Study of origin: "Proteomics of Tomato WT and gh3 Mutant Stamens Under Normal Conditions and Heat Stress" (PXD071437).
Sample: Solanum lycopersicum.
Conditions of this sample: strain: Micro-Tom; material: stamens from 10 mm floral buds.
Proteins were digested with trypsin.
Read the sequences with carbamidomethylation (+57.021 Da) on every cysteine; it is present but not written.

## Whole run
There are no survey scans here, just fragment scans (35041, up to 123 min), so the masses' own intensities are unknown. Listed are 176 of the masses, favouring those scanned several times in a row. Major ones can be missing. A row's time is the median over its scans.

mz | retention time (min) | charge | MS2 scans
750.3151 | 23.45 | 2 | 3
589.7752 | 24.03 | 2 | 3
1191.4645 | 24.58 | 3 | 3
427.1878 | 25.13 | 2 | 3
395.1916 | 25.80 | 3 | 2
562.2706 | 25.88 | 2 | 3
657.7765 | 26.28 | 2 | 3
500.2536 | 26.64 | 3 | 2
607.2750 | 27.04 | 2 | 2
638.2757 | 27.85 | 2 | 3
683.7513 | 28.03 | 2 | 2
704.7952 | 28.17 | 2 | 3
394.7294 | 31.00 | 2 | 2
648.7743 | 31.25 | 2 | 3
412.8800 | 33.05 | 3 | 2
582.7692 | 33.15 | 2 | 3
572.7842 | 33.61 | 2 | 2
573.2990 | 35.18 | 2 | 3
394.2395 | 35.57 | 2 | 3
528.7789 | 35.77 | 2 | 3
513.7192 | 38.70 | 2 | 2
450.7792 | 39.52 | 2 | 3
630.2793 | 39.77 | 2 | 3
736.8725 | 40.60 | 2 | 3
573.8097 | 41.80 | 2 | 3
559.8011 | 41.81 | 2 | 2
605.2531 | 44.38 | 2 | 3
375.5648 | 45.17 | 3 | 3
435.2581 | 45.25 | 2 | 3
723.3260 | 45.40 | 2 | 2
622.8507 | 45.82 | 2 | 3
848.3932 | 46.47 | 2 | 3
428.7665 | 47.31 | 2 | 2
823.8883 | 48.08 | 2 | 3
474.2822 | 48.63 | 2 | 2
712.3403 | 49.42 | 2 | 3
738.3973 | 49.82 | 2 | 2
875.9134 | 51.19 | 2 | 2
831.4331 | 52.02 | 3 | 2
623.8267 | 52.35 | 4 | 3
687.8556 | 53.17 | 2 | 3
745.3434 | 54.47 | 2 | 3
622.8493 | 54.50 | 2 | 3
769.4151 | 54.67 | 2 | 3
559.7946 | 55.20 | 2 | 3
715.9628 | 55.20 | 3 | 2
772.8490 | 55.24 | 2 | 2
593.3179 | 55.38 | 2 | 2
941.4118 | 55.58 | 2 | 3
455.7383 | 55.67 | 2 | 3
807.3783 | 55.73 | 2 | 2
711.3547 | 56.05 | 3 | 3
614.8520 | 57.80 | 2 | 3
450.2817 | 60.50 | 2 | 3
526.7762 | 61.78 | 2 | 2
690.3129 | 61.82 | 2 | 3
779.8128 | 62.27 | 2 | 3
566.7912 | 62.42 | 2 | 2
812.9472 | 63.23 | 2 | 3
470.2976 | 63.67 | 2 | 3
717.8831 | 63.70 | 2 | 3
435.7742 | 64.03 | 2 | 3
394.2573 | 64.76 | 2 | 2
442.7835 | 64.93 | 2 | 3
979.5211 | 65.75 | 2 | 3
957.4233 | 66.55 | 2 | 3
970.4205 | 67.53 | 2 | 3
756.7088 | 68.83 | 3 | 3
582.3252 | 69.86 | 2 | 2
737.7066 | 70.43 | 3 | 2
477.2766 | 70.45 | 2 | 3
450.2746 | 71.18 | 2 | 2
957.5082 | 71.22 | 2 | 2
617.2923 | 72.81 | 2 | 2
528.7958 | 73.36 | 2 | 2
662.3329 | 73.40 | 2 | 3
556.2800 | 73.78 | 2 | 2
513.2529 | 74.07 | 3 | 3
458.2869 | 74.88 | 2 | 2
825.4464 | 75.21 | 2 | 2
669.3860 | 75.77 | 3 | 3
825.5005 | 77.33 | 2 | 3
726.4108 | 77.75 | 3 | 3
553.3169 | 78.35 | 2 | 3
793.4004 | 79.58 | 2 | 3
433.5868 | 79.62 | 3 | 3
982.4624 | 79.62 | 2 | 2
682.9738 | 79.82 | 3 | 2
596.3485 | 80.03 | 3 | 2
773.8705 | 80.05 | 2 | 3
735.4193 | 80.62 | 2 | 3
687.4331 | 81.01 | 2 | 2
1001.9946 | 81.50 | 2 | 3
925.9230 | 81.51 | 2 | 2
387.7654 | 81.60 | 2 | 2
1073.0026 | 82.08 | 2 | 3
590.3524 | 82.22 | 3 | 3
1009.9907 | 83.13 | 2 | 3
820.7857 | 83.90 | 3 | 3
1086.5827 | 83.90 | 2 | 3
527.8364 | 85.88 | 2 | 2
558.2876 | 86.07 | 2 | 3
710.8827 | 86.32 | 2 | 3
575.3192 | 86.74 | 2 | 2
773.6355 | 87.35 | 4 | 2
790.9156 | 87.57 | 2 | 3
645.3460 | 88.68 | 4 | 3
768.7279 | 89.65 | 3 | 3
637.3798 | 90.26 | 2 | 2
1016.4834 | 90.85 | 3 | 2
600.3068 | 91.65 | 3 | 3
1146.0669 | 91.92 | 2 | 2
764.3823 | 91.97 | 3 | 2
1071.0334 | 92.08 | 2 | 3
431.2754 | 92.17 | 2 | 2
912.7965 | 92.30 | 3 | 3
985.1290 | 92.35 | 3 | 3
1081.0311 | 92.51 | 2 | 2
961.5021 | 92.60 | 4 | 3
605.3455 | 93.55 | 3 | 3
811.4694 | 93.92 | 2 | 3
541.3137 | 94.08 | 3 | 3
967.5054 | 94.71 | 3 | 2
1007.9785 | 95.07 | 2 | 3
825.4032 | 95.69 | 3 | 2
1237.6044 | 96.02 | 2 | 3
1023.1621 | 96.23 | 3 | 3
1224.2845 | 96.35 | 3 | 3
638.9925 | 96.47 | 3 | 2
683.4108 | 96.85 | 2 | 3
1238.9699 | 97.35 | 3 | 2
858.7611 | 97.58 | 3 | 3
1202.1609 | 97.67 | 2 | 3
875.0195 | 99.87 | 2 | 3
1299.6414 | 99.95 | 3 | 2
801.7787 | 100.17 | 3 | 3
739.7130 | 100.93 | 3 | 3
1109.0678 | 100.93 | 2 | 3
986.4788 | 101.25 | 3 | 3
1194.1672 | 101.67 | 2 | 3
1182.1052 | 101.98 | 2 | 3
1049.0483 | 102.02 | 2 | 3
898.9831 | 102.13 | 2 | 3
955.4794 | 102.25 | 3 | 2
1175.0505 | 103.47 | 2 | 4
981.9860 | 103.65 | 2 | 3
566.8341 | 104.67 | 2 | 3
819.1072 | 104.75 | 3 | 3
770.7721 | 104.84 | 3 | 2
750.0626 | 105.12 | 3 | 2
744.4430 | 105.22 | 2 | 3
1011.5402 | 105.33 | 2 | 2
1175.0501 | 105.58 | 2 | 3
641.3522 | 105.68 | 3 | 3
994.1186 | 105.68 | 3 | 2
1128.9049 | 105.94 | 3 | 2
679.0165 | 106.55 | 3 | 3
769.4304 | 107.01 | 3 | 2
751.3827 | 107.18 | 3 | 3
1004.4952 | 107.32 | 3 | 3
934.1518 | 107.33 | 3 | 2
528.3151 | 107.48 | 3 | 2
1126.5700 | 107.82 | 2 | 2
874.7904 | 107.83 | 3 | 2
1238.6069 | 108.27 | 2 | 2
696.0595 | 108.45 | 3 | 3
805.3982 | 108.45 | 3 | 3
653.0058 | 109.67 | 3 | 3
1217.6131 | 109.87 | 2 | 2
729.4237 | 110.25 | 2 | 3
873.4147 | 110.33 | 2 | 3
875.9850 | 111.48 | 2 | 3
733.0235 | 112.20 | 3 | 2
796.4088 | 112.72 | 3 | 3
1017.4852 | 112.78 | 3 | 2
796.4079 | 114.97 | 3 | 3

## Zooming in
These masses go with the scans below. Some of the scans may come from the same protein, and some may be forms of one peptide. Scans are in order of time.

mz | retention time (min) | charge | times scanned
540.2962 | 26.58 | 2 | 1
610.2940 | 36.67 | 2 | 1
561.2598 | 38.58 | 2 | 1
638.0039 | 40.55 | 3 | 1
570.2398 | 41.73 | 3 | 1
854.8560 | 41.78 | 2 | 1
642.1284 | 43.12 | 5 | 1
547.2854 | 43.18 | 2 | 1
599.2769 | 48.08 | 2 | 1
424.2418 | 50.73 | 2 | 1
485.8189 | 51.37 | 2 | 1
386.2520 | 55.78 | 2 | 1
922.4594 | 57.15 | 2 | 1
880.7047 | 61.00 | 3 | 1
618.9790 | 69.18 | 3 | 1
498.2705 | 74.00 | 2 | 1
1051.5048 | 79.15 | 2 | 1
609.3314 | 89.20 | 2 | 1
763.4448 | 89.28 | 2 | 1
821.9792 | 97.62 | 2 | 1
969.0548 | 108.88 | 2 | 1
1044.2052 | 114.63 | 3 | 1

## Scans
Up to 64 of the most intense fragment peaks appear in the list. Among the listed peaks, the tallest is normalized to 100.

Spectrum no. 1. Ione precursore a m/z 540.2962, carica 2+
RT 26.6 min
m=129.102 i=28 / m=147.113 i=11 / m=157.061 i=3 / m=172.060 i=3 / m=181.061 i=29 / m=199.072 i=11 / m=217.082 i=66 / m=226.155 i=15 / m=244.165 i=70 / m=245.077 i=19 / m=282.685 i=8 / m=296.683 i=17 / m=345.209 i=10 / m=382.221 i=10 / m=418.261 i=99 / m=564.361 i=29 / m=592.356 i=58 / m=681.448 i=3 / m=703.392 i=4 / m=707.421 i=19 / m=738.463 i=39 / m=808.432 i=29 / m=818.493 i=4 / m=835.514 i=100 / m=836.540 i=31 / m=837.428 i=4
Peak assignments: y1 +K 147.113, y2 +P 244.165, y6 681.448, y7 +G 738.463, y8 +P 835.514, y8(2+) 418.261, b2 +DE 245.077, y1-18 129.102, y2-18 226.155, y8-17 818.493, a2 217.082, internal PGAR 382.221, internal PGARPI 592.356
Peptide candidates:
- DEPGARPIPK (prob. 0.99)
Source protein: DNA/RNA-binding protein Alba-like domain-containing protein (LOC101263420, A0A3Q7GX02)

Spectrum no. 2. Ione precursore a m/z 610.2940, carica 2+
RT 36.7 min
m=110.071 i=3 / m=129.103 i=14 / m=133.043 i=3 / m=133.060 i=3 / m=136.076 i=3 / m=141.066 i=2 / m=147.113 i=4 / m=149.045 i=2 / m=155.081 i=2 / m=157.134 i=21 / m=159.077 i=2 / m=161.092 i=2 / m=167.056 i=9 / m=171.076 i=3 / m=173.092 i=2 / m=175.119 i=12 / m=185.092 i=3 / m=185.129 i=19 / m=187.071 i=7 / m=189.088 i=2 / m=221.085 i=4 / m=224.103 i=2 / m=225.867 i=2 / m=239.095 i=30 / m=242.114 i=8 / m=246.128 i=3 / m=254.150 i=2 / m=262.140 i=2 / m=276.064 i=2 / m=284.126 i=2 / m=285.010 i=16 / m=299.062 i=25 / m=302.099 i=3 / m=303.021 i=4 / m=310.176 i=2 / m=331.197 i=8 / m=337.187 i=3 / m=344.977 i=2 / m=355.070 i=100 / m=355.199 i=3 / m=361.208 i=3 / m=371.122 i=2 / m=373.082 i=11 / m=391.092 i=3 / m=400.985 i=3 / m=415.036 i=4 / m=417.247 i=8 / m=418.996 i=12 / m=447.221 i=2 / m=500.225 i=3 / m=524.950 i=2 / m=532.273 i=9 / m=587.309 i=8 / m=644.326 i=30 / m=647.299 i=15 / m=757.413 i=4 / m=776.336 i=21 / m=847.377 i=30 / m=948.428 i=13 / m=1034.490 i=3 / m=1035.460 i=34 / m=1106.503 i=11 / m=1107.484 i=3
Peak assignments: y1 +R 175.119, y3 +LE 417.247, y4 +D 532.273, y5 +D 647.299, y6 +E 776.336, y7 +A 847.377, y8 +T 948.428, y9 +S 1035.460, y10 +A 1106.503, b2 +LA 185.129, b3-18 254.150, b4-18 355.199, a2 157.134
Peptide candidates:
- LASTAEDDLER (prob. 0.99)
Source protein: Sec-independent protein translocase protein TATB, chloroplastic (LOC101260611, A0A3Q7G3H5)

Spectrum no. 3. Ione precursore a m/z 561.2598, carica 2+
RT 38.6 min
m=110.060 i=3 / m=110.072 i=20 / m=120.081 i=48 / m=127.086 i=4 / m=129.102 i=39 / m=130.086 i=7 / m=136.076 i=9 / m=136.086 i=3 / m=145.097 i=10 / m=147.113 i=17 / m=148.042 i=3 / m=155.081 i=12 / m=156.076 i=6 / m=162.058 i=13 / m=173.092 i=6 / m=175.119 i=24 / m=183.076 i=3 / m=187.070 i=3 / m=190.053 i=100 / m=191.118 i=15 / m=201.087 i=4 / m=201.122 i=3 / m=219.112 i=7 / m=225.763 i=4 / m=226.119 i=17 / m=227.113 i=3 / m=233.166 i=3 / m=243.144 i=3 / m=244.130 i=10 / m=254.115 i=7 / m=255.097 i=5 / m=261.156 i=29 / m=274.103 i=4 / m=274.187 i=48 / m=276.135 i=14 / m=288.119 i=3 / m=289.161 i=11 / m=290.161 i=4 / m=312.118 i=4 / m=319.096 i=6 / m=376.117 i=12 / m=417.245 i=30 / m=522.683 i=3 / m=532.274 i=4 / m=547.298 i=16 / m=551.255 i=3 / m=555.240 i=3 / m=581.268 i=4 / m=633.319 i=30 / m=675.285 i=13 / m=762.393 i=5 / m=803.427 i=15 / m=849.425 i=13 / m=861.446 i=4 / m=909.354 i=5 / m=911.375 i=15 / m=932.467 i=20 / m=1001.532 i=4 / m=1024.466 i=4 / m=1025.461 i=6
Peak assignments: y1 +K 147.113, y2 +N 261.156, y4 +GV 417.245, y5 +D 532.274, y6 +T 633.319, y8 +GI 803.427, y9 +E 932.467, b1 +[Acetyl]-M[Oxidation] 190.053, b2 +E 319.096, b3 +G 376.117, y1-18 129.102, y1-17 130.086, y2-18 243.144, y2-17 244.130, b2-64 255.097, b3-64 312.118, a1 162.058, internal TDG 274.103
Peptide candidates:
- [Acetyl]-M[Oxidation]EGITDGVNK (prob. 0.99)
Source protein: DNA/RNA-binding protein Alba-like domain-containing protein (LOC101263420, A0A3Q7GX02)

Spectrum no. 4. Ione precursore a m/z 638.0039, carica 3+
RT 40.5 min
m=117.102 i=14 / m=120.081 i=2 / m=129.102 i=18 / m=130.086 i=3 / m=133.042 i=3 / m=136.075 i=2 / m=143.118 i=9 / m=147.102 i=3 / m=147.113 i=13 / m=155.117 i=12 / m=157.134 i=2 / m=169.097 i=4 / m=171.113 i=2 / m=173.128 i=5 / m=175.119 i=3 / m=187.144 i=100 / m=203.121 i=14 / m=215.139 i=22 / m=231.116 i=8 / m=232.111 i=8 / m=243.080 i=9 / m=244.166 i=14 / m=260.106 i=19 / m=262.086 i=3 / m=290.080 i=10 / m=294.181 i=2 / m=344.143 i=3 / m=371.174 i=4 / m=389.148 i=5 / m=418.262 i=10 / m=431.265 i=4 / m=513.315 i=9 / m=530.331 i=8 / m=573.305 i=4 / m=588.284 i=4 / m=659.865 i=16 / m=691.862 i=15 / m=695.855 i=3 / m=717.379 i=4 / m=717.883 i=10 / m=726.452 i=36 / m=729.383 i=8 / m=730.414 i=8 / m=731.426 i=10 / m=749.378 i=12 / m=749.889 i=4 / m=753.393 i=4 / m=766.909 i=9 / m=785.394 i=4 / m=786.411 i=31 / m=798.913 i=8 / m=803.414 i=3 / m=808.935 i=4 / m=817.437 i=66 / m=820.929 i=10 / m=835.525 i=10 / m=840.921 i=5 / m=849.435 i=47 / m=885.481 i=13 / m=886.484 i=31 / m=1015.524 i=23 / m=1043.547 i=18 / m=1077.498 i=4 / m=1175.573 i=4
Relative to scan 1, the neutral mass is about 832.41 Da heavier. Recurring here: that scan's y1, y2 and y8(2+). Shifted by that mass: scan 1's b2 to 1077.498 (b9 here).
Peak assignments: y1 +K 147.113, y2 +P 244.166, y8(2+) 418.262, y12(2+) 691.862, y13(2+) +D 749.378, y14(2+) +V 798.913, y15(2+) +T 849.435, b2 +TL 215.139, b9 1077.498, y1-18 129.102, y1-17 130.086, y12-64(2+) 659.865, y13-64(2+) 717.379, y14-64(2+) 766.909, y15-64(2+) 817.437, y15-17(2+) 840.921, a2 187.144
Peptide candidates:
- TLTVDM[Oxidation]RDEPGARPIPK (prob. 0.90)
Source protein: DNA/RNA-binding protein Alba-like domain-containing protein (LOC101263420, A0A3Q7GX02)

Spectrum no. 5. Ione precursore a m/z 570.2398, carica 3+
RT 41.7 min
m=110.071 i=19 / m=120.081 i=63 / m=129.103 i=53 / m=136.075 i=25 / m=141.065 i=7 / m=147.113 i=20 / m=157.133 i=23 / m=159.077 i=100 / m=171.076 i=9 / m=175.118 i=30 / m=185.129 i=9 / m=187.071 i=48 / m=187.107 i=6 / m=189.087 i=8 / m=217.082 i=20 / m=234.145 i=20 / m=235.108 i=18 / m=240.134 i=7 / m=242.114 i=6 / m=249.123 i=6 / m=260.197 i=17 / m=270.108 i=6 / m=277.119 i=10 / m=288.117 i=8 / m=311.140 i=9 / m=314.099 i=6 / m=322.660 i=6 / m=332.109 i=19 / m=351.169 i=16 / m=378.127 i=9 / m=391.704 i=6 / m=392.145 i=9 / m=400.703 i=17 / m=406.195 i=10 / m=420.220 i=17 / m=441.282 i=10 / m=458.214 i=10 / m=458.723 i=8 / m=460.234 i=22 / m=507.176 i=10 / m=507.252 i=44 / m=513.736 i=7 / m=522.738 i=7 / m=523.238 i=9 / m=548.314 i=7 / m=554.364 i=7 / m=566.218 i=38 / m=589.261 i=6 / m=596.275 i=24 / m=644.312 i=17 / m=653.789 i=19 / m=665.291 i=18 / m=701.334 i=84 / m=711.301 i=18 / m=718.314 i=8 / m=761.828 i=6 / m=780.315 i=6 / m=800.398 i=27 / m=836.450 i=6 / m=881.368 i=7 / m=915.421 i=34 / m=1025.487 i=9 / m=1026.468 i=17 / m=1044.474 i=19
Peak assignments: y1 +R 175.118, y4 +SSA 420.220, y5 +S 507.252, y6 +H 644.312, y6(2+) 322.660, y7 +G 701.334, y7(2+) 351.169, y8 +V 800.398, y8(2+) 400.703, y9 +D 915.421, y9(2+) 458.214, y10 +E 1044.474, y10(2+) 522.738, y11(2+) +F 596.275, y12(2+) +D 653.789, y13(2+) +D 711.301, y14(2+) +T 761.828, b2 +DA 187.071, b3 +T 288.117, y8-18(2+) 391.704, y10-18 1026.468, y10-18(2+) 513.736, b3-18 270.108, a2 159.077, internal TD-28 189.087, internal TD 217.082, internal FE-28 249.123, internal FE 277.119, internal TDD-18 314.099, internal TDD 332.109, internal DDF 378.127, internal DFE 392.145, immonium H 110.071, immonium F 120.081, y10(2+) iso1 523.238
Peptide candidates:
- DATDDFEDVGHSSSAR (prob. 0.99)
Source protein: Cytochrome b5 heme-binding domain-containing protein (LOC101257772, A0A3Q7GPF1)
Looks chimeric with: KQLALSADTDVCGDSK (3+, m/z 569.94): y1 147.113, y2 234.145, y4 406.195, b4 441.282, b5 554.364, y6 665.291, y7 780.315, y8 881.368

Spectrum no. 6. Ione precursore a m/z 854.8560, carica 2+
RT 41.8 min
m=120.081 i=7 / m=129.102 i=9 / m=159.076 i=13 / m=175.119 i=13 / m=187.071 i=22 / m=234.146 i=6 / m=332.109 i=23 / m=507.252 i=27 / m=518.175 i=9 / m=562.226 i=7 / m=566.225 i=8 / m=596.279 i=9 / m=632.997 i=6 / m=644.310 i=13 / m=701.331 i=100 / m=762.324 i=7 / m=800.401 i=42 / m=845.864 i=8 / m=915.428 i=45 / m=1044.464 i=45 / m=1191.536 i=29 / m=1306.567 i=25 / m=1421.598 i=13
The same neutral mass as scan 5, in a different charge state and at about the same time. The peaks in common include scan 5's y1, y5, y6, y7, y8, y9, y10 and y11(2+).
Peak assignments: y1 +R 175.119, y5 507.252, y6 +H 644.310, y7 +G 701.331, y8 +V 800.401, y9 +D 915.428, y10 +E 1044.464, y11 +F 1191.536, y11(2+) 596.279, y12 +D 1306.567, y13 +D 1421.598, b2 +DA 187.071, b5 +TDD 518.175, a2 159.076, internal TDD 332.109, immonium F 120.081
Peptide candidates:
- DATDDFEDVGHSSSAR (prob. 0.99)
Source protein: Cytochrome b5 heme-binding domain-containing protein (LOC101257772, A0A3Q7GPF1)

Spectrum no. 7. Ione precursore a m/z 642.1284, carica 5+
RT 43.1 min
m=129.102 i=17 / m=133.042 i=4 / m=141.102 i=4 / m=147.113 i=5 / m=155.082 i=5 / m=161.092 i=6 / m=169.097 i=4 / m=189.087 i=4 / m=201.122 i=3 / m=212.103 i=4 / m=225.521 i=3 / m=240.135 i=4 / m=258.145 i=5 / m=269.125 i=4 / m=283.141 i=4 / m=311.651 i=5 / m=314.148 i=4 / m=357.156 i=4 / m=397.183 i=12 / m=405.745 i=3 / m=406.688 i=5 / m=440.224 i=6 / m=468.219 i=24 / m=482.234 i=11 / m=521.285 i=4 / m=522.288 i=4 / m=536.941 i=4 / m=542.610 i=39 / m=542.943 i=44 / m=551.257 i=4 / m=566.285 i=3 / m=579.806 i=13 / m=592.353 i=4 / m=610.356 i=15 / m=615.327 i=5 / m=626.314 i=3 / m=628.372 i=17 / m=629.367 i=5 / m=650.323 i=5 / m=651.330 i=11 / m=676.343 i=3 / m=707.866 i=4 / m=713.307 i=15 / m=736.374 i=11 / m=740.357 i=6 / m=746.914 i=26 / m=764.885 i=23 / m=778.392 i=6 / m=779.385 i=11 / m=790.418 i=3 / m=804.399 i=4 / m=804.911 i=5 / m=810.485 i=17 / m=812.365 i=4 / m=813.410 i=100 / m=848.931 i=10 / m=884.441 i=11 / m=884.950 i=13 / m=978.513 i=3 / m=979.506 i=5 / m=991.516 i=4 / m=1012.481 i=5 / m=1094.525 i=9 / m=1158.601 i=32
Peak assignments: nothing assigned
Peptide candidates: unidentified

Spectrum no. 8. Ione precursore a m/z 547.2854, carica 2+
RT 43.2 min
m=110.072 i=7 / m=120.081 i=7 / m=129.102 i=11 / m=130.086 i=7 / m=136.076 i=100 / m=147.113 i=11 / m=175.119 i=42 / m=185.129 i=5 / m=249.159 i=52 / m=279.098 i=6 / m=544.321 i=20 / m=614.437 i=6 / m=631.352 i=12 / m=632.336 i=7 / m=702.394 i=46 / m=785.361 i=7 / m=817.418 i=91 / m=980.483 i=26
Peak assignments: y1 +R 175.119, y5 544.321, y6 +S 631.352, y7 +A 702.394, y8 +D 817.418, y9 +Y 980.483, a2 249.159, internal AL 185.129, internal YD 279.098, immonium Y 136.076
Peptide candidates:
- LYDASANALR (prob. 0.99)
Source protein: Uncharacterized protein (LOC101266983, A0A3Q7ES41)

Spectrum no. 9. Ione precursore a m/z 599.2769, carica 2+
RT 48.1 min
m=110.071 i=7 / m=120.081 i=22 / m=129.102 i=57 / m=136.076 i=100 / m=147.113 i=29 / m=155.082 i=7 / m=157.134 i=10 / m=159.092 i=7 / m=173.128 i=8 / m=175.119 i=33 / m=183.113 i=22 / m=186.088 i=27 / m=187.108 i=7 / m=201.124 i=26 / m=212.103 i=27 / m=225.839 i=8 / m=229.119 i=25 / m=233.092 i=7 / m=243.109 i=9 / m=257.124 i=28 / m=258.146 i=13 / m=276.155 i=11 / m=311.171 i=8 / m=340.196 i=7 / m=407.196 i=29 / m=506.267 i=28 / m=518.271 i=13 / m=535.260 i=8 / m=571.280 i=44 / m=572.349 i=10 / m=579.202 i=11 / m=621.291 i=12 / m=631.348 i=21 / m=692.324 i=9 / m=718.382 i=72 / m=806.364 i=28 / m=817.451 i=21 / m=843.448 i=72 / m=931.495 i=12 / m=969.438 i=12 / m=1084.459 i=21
Peak assignments: y1 +K 147.113, y2 +E 276.155, y3 +M 407.196, y4 +V 506.267, y5 +D 621.291, y6 +A 692.324, y7 +N 806.364, y8 +Y 969.438, y9 +D 1084.459, b2 +LD 229.119, y1-18 129.102, y2-18 258.146, a2 201.124, immonium Y 136.076
Peptide candidates:
- LDYNADVMEK (prob. 0.99)
Source protein: AB hydrolase-1 domain-containing protein (LOC101264913, A0A3Q7FR95)
Looks chimeric with: IGPNVSISANAR (2+, m/z 599.83): y1 175.119, y5 518.271, y6 631.348, y7 718.382, y8 817.451, y9 931.495

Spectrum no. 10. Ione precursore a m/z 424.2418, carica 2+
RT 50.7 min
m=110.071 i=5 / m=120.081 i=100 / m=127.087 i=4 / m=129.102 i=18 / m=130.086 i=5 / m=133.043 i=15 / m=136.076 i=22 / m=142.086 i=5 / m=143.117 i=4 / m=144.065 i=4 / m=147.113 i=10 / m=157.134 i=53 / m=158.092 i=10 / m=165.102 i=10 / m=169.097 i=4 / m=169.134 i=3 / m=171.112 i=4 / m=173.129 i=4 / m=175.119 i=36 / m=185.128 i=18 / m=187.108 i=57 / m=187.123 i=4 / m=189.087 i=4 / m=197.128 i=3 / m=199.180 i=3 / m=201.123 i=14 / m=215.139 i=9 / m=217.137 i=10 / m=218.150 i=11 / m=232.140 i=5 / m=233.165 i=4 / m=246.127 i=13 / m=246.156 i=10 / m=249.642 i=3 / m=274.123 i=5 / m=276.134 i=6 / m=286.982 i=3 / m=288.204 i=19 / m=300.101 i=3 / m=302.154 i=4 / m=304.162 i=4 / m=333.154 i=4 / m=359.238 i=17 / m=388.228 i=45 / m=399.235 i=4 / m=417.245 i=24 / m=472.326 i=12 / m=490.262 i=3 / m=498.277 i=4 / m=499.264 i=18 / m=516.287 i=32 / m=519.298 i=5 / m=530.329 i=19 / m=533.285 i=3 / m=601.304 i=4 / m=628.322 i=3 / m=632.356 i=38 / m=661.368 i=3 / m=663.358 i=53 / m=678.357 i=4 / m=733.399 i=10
Peak assignments: y1 +R 175.119, y2 +G 232.140, y4 +GV 388.228, y5 +Q 516.287, y6 +F 663.358, b2 +AL 185.128, y1-17 158.092, b5-18 499.264, a2 157.134, internal FQ 276.134, internal FQG 333.154, immonium F 120.081
Peptide candidates:
- ALFQGVGR (prob. 0.80)
Source protein: UBX domain-containing protein (LOC101245776, A0A3Q7HDF7), if the peptide is right
Looks chimeric with: DVCLLAR (2+, m/z 423.73): y2 246.156, y3 359.238, y4 472.326, b5 601.304, y5 632.356

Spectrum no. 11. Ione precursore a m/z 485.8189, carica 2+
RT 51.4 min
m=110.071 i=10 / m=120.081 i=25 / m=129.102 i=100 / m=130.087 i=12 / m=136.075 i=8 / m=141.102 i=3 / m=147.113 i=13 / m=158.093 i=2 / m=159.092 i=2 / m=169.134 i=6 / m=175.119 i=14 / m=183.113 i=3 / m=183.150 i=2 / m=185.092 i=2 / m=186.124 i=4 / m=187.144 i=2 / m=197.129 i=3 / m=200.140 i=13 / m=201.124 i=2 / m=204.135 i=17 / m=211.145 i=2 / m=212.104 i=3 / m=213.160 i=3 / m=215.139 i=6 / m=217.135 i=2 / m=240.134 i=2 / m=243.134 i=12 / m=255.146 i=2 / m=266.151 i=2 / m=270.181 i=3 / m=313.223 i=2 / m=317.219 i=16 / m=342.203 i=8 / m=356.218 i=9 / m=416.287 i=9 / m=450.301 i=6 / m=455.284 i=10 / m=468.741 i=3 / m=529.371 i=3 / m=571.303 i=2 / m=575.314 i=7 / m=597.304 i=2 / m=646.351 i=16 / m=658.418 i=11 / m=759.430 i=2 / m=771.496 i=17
Peak assignments: y1 +K 147.113, y2 +G 204.135, y3 +L 317.219, y4 +V 416.287, y5 +I 529.371, y6 +E 658.418, y7 +I 771.496, y8(2+) +K 450.301, b2 +AK 200.140, b3 +I 313.223, y1-18 129.102, y1-17 130.087, y2-18 186.124, b2-17 183.113, internal VLG 270.181, internal EIV 342.203, internal IEI 356.218, internal IEIV 455.284
Peptide candidates:
- AKIEIVLGK (prob. 0.99)
Source protein: DNA/RNA-binding protein Alba-like domain-containing protein (LOC101263420, A0A3Q7GX02)

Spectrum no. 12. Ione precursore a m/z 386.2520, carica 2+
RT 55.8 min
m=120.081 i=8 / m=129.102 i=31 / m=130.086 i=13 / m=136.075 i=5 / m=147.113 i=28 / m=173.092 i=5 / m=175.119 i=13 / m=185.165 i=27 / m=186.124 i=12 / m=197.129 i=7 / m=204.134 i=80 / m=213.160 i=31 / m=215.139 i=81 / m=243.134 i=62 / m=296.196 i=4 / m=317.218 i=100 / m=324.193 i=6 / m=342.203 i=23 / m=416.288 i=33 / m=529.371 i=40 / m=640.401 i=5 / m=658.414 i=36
Relative to scan 11, the neutral mass is about 199.13 Da lighter. The peaks in common include scan 11's y1, y2, y3, y4, y5 and y6.
Peak assignments: y1 +K 147.113, y2 +G 204.134, y3 +L 317.218, y4 +V 416.288, y5 +I 529.371, y6 +E 658.414, b2 +IE 243.134, y1-18 129.102, y1-17 130.086, y2-18 186.124, y6-18 640.401, a2 215.139, internal IV-28 185.165, internal IV 213.160, internal EIV-18 324.193, internal EIV 342.203
Peptide candidates:
- IEIVLGK (prob. 0.98)
Source protein: DNA/RNA-binding protein Alba-like domain-containing protein (LOC101263420, A0A3Q7GX02)

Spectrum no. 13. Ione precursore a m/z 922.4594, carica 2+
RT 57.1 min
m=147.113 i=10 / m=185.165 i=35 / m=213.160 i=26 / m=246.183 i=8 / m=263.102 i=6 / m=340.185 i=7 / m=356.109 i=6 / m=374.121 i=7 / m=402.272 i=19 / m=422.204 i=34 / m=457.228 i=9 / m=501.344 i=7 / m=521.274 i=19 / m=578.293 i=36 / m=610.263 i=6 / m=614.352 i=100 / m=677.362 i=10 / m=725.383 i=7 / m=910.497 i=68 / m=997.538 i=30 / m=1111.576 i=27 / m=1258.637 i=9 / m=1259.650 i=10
Peak assignments: y1 +K 147.113, y5 614.352, y8 +PAQ 910.497, y9 +S 997.538, y10 +N 1111.576, y11 +F 1258.637, b2 +LV 213.160, b4 +ED 457.228, y6-17 725.383, a2 185.165, internal PEL 340.185, internal EDE-18 356.109, internal EDE 374.121, y11 iso1 1259.650
Peptide candidates:
- LVEDEFNSPAQPELQK (prob. 0.99)
Source protein: a variant or close relative of NEDD8-activating enzyme E1 regulatory subunit (A0A3Q7JQI0)

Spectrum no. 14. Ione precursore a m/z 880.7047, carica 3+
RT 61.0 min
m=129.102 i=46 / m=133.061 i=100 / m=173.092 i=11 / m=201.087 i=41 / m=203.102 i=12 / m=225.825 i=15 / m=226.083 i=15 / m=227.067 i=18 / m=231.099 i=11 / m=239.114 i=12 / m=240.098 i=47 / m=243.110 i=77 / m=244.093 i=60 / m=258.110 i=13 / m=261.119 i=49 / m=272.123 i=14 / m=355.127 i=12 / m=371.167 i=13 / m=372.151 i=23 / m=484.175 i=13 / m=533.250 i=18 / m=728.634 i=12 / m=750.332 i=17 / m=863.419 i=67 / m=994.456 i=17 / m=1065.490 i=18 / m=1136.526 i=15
Peak assignments: y1 +N 133.061, y2 +Q 261.119, b2 +TE 231.099, b6 750.332, b7 +L 863.419, b8 +M 994.456, b9 +A 1065.490, b9(2+) 533.250, b10 +A 1136.526, y2-18 243.110, y2-17 244.093, y3-18 371.167, y3-17 372.151, a2 203.102, internal AE-28 173.092, internal AE 201.087, internal EQ-18 240.098, internal EQ 258.110, internal AAE 272.123
Peptide candidates:
- TEKFDELMAAEAEQNGDNEEQQN (prob. 0.90)
Source protein: DNA/RNA-binding protein Alba-like domain-containing protein (LOC101263420, A0A3Q7GX02)

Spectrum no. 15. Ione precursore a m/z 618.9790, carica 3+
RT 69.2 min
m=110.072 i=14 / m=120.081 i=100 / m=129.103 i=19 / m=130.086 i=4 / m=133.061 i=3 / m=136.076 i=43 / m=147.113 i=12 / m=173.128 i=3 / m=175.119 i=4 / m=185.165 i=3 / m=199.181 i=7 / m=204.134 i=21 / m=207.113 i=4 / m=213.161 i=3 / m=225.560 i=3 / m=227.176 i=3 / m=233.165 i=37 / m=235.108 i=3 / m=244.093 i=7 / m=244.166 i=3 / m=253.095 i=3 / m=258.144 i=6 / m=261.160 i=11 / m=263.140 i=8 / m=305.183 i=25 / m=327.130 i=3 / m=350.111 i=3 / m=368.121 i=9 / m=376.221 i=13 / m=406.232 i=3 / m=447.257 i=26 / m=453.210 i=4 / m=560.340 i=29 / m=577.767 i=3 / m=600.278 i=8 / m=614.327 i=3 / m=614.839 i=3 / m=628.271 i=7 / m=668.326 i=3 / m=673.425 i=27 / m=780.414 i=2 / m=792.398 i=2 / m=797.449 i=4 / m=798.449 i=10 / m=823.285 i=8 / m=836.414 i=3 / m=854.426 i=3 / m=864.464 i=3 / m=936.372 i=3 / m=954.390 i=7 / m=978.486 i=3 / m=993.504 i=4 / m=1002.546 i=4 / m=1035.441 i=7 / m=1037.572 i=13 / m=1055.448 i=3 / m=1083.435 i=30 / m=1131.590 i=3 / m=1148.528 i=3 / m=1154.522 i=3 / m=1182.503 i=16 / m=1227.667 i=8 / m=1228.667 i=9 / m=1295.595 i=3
Peak assignments: y1 +K 147.113, y2 +G 204.134, y3 +T 305.183, y4 +A 376.221, y5 +A 447.257, y6 +L 560.340, y7 +L 673.425, y13 1227.667, y13(2+) 614.327, y17(2+) 854.426, b2 +FL 261.160, b5 +DDH 628.271, b9 954.390, b10 +E 1083.435, b11 +V 1182.503, b12 +L 1295.595, y1-18 129.103, y1-17 130.086, b9-18 936.372, a2 233.165, a5 600.278, a10 1055.448, internal VL-28 185.165, internal LL-28 199.181, internal VL 213.161, internal LL 227.176, internal DH 253.095, internal PGGD 327.130, internal DDH 368.121, immonium H 110.072, immonium F 120.081, y13 iso1 1228.667
Peptide candidates:
- FLDDHPGGDEVLLAATGK (prob. 0.99)
Source protein: Cytochrome b5 heme-binding domain-containing protein (LOC101257772, A0A3Q7GPF1)

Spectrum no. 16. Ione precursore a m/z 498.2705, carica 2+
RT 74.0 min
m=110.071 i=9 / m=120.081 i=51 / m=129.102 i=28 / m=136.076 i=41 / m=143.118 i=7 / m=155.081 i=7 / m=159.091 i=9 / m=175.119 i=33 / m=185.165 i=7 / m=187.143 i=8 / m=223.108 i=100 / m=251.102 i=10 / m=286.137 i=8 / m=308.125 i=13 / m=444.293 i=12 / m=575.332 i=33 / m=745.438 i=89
Peak assignments: y1 +R 175.119, y4 +GLV 444.293, y5 +M 575.332, y7 +GL 745.438, b2 +SY 251.102, b3 +G 308.125, a2 223.108, immonium Y 136.076
Peptide candidates:
- SYGLMGLVR (prob. 0.99)
Source protein: NEDD8-activating enzyme E1 regulatory subunit (A0A3Q7JQI0)

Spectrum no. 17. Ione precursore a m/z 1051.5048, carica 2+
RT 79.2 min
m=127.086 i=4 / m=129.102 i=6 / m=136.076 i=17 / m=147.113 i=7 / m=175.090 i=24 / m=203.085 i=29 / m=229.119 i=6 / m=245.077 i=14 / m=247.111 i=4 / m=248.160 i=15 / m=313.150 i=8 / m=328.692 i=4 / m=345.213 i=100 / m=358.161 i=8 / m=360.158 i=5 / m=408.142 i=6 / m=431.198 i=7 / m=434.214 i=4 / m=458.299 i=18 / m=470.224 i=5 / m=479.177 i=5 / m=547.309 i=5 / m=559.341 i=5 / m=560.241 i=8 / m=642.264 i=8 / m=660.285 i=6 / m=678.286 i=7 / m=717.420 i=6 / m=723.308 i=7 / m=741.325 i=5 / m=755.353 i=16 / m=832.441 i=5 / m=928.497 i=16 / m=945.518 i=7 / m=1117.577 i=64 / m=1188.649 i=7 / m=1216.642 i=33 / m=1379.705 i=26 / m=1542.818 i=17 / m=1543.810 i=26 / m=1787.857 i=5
Peak assignments: y1 +K 147.113, y2 +T 248.160, y3 +P 345.213, y4 +I 458.299, y5 +T 559.341, y7 +SA 717.420, y8 +D 832.441, y9 +I 945.518, y11 +GD 1117.577, y12 +V 1216.642, y13 +Y 1379.705, b2 +AM 203.085, b4 +LD 431.198, b5 +E 560.241, b6 +Y 723.308, y1-18 129.102, y9-17 928.497, a2 175.090, internal LD 229.119, internal DE 245.077, internal LDE 358.161, internal MLD 360.158, internal DEY 408.142, immonium Y 136.076
Peptide candidates:
- AMLDEYYVGDIDSATIPTK (prob. 0.99)
Source protein: Cytochrome b5 heme-binding domain-containing protein (LOC101257772, A0A3Q7GPF1)

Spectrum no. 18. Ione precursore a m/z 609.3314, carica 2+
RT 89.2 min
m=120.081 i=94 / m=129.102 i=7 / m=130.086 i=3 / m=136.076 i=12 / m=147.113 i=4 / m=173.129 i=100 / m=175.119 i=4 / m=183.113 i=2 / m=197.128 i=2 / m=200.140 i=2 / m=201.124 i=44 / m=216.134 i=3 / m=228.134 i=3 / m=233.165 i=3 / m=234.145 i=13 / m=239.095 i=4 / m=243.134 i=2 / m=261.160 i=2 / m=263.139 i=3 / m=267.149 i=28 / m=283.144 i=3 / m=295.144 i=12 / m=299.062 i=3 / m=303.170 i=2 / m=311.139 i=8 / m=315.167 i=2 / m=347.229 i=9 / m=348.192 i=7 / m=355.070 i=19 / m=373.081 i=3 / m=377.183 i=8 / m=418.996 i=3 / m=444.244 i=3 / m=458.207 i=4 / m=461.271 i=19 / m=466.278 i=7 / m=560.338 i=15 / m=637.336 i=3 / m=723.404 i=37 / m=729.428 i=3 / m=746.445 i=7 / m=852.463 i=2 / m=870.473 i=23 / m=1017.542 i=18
Peak assignments: y1 +K 147.113, y2 +S 234.145, y3 +L 347.229, y4 +N 461.271, y5 +V 560.338, y6 +Y 723.404, y7 +F 870.473, y8 +F 1017.542, b2 +SL 201.124, b3 +F 348.192, y1-18 129.102, y1-17 130.086, y2-18 216.134, y4-17 444.244, y7-18 852.463, b2-18 183.113, a2 173.129, internal NL-28 200.140, internal NL 228.134, internal LF-28 233.165, internal LF 261.160, internal YV 263.139, internal FF-28 267.149, internal FY-28 283.144, internal FF 295.144, internal FY 311.139, internal NLS 315.167, internal YVN 377.183, internal FFY 458.207, immonium F 120.081, immonium Y 136.076
Peptide candidates:
- SLFFYVNLSK (prob. 0.99)
Source protein: DNA/RNA-binding protein Alba-like domain-containing protein (LOC101263420, A0A3Q7GX02)

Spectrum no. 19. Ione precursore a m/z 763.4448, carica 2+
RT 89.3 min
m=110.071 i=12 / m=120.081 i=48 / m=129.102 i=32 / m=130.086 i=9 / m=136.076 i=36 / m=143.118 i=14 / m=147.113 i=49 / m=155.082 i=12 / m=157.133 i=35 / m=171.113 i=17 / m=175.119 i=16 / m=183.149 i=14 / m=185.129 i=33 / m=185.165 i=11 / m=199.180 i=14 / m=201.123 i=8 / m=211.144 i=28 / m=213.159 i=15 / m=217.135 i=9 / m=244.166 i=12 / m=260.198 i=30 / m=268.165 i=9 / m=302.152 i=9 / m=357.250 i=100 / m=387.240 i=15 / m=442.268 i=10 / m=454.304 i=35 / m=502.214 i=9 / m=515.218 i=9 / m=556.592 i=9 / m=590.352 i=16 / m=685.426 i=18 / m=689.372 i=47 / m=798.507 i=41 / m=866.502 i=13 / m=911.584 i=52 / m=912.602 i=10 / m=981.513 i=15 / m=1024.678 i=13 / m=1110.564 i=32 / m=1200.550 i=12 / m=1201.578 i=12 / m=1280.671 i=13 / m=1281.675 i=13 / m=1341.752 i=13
Peak assignments: y1 +K 147.113, y2 +L 260.198, y3 +P 357.250, y6 +SQI 685.426, y7 +L 798.507, y8 +L 911.584, y9 +L 1024.678, y12 +DDS 1341.752, b2 +LA 185.129, b5 +DDS 502.214, y1-18 129.102, y1-17 130.086, a2 157.133, internal IP-28 183.149, internal SL 201.123, internal IP 211.144, internal LLSQ 442.268
Peptide candidates:
- LADDSLLLSQIPLK (prob. 0.99)
Source protein: protein-serine/threonine phosphatase (LOC101247564, A0A3Q7EQE4)
Looks chimeric with: FPGIEDYISSGVLK (2+, m/z 762.90): b3 302.152, y6 590.352, y8 866.502, y10 1110.564, y12 1280.671

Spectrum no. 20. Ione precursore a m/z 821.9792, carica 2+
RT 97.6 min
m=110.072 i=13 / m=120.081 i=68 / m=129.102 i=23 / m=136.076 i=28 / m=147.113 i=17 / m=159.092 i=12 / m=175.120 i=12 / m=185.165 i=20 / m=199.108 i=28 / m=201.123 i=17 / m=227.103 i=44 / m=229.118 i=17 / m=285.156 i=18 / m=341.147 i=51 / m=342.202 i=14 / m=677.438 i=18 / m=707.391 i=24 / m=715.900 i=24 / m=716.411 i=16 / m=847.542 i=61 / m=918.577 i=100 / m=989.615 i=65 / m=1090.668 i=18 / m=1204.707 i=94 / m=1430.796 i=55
Peak assignments: y1 +R 175.120, y5 677.438, y7 +GL 847.542, y8 +A 918.577, y9 +A 989.615, y10 +T 1090.668, y11 +N 1204.707, y13 +PE 1430.796, y13(2+) 715.900, y13-17(2+) 707.391, a2 185.165, internal PE-28 199.108, internal PE 227.103, internal PEN 341.147, immonium Y 136.076
Peptide candidates:
- VLPENTAAGLYILLR (prob. 0.99)
Source protein: NEDD8-activating enzyme E1 regulatory subunit (A0A3Q7JQI0)

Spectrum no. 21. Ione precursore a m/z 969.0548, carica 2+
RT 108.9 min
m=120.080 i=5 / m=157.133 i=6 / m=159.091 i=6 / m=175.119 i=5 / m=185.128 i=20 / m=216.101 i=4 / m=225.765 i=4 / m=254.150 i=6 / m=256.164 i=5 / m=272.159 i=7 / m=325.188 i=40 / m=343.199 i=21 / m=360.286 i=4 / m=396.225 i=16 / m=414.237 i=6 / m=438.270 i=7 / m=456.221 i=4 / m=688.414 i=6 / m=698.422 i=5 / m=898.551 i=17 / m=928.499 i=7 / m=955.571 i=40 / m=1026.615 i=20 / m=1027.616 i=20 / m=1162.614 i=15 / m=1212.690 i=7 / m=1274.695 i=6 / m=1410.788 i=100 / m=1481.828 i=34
Peak assignments: y1 +R 175.119, y6 688.414, y8 +PL 898.551, y9 +G 955.571, y10 +A 1026.615, y11 +W 1212.690, y13 +PT 1410.788, y14 +A 1481.828, b2 +AI 185.128, b3 +A 256.164, b4 +S 343.199, b4-18 325.188, b5-18 438.270, a2 157.133, internal IAS-18 254.150, internal IAS 272.159, internal APTW 456.221, immonium F 120.080, immonium W 159.091, y10 iso1 1027.616
Peptide candidates:
- AIASIAPTWAGPLPIVFGR (prob. 0.99)
Source protein: AB hydrolase-1 domain-containing protein (LOC101264913, A0A3Q7FR95)

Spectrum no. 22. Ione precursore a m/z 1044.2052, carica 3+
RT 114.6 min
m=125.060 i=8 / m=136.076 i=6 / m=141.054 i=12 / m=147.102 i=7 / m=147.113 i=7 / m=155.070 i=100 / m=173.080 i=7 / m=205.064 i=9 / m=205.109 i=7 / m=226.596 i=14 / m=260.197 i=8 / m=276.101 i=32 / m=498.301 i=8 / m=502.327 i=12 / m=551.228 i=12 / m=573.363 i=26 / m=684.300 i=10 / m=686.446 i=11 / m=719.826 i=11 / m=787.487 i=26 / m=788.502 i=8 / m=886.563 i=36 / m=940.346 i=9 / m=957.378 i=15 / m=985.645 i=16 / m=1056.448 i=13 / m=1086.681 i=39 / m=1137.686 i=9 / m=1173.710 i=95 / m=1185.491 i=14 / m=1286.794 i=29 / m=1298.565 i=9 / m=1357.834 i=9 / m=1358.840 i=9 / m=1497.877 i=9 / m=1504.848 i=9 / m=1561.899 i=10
Peak assignments: y1 +K 147.113, y2 +L 260.197, y4 +EI 502.327, y5 +A 573.363, y6 +I 686.446, y7 +T 787.487, y8 +V 886.563, y10 +TV 1086.681, y11 +S 1173.710, y12 +I 1286.794, y13 +A 1357.834, y15 +GM[Oxidation] 1561.899, b4 551.228, b7 +YNE 957.378, b8 +V 1056.448, b9 +E 1185.491, b10 +L 1298.565, b7-17 940.346, internal GM[Oxidation] 205.064, internal GM[Oxidation]A 276.101, immonium Y 136.076, y13 iso1 1358.840
Peptide candidates:
- YMQQYNEVELSALGM[Oxidation]AISTVVTIAEILK (prob. 0.99)
Source protein: DNA/RNA-binding protein Alba-like domain-containing protein (LOC101263420, A0A3Q7GX02)

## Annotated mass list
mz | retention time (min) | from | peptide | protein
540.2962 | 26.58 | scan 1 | DEPGARPIPK | DNA/RNA-binding protein Alba-like domain-containing protein (A0A3Q7GX02)
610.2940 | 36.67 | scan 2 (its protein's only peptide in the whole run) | LASTAEDDLER | Sec-independent protein translocase protein TATB, chloroplastic (A0A3Q7G3H5) (rests on one peptide)
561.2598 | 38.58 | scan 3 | [Acetyl]-M[Oxidation]EGITDGVNK | DNA/RNA-binding protein Alba-like domain-containing protein (A0A3Q7GX02)
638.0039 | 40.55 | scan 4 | TLTVDM[Oxidation]RDEPGARPIPK | DNA/RNA-binding protein Alba-like domain-containing protein (A0A3Q7GX02)
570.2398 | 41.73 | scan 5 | DATDDFEDVGHSSSAR | Cytochrome b5 heme-binding domain-containing protein (A0A3Q7GPF1)
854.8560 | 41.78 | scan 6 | DATDDFEDVGHSSSAR | Cytochrome b5 heme-binding domain-containing protein (A0A3Q7GPF1)
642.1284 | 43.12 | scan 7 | unlabelled | -
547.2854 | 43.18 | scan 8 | LYDASANALR | Uncharacterized protein (A0A3Q7ES41)
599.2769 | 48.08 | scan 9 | LDYNADVMEK | AB hydrolase-1 domain-containing protein (A0A3Q7FR95)
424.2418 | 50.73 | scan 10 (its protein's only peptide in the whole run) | ALFQGVGR (uncertain) | UBX domain-containing protein (A0A3Q7HDF7), if the peptide is right (rests on one peptide)
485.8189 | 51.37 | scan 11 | AKIEIVLGK | DNA/RNA-binding protein Alba-like domain-containing protein (A0A3Q7GX02)
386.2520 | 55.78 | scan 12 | IEIVLGK | DNA/RNA-binding protein Alba-like domain-containing protein (A0A3Q7GX02)
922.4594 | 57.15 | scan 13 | LVEDEFNSPAQPELQK | a variant or close relative of NEDD8-activating enzyme E1 regulatory subunit (A0A3Q7JQI0)
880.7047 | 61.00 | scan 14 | TEKFDELMAAEAEQNGDNEEQQN | DNA/RNA-binding protein Alba-like domain-containing protein (A0A3Q7GX02)
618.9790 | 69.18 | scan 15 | FLDDHPGGDEVLLAATGK | Cytochrome b5 heme-binding domain-containing protein (A0A3Q7GPF1)
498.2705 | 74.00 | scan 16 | SYGLMGLVR | NEDD8-activating enzyme E1 regulatory subunit (A0A3Q7JQI0)
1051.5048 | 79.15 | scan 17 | AMLDEYYVGDIDSATIPTK | Cytochrome b5 heme-binding domain-containing protein (A0A3Q7GPF1)
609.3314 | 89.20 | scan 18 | SLFFYVNLSK | DNA/RNA-binding protein Alba-like domain-containing protein (A0A3Q7GX02)
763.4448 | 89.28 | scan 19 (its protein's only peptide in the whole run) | LADDSLLLSQIPLK | protein-serine/threonine phosphatase (A0A3Q7EQE4) (rests on one peptide)
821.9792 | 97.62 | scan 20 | VLPENTAAGLYILLR | NEDD8-activating enzyme E1 regulatory subunit (A0A3Q7JQI0)
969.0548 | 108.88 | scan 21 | AIASIAPTWAGPLPIVFGR | AB hydrolase-1 domain-containing protein (A0A3Q7FR95)
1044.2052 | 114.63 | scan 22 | YMQQYNEVELSALGM[Oxidation]AISTVVTIAEILK | DNA/RNA-binding protein Alba-like domain-containing protein (A0A3Q7GX02)

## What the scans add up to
- Scans 1, 3, 4, 11, 12, 14, 18 and 22: 8 peptides of DNA/RNA-binding protein Alba-like domain-containing protein (LOC101263420, A0A3Q7GX02). These scans cover residues 1-10, 30-39, 41-68 and 80-128 of its 128 residues.
- Scans 5, 6, 15 and 17: 3 peptides of Cytochrome b5 heme-binding domain-containing protein (LOC101257772, A0A3Q7GPF1). These scans cover residues 36-88 of its 135 residues.
- Scans 9 and 21: 2 peptides of AB hydrolase-1 domain-containing protein (LOC101264913, A0A3Q7FR95). These scans cover residues 137-146 and 191-209 of its 369 residues.
- Scans 13, 16 and 20: 3 peptides of NEDD8-activating enzyme E1 regulatory subunit (A0A3Q7JQI0) or of its close relatives.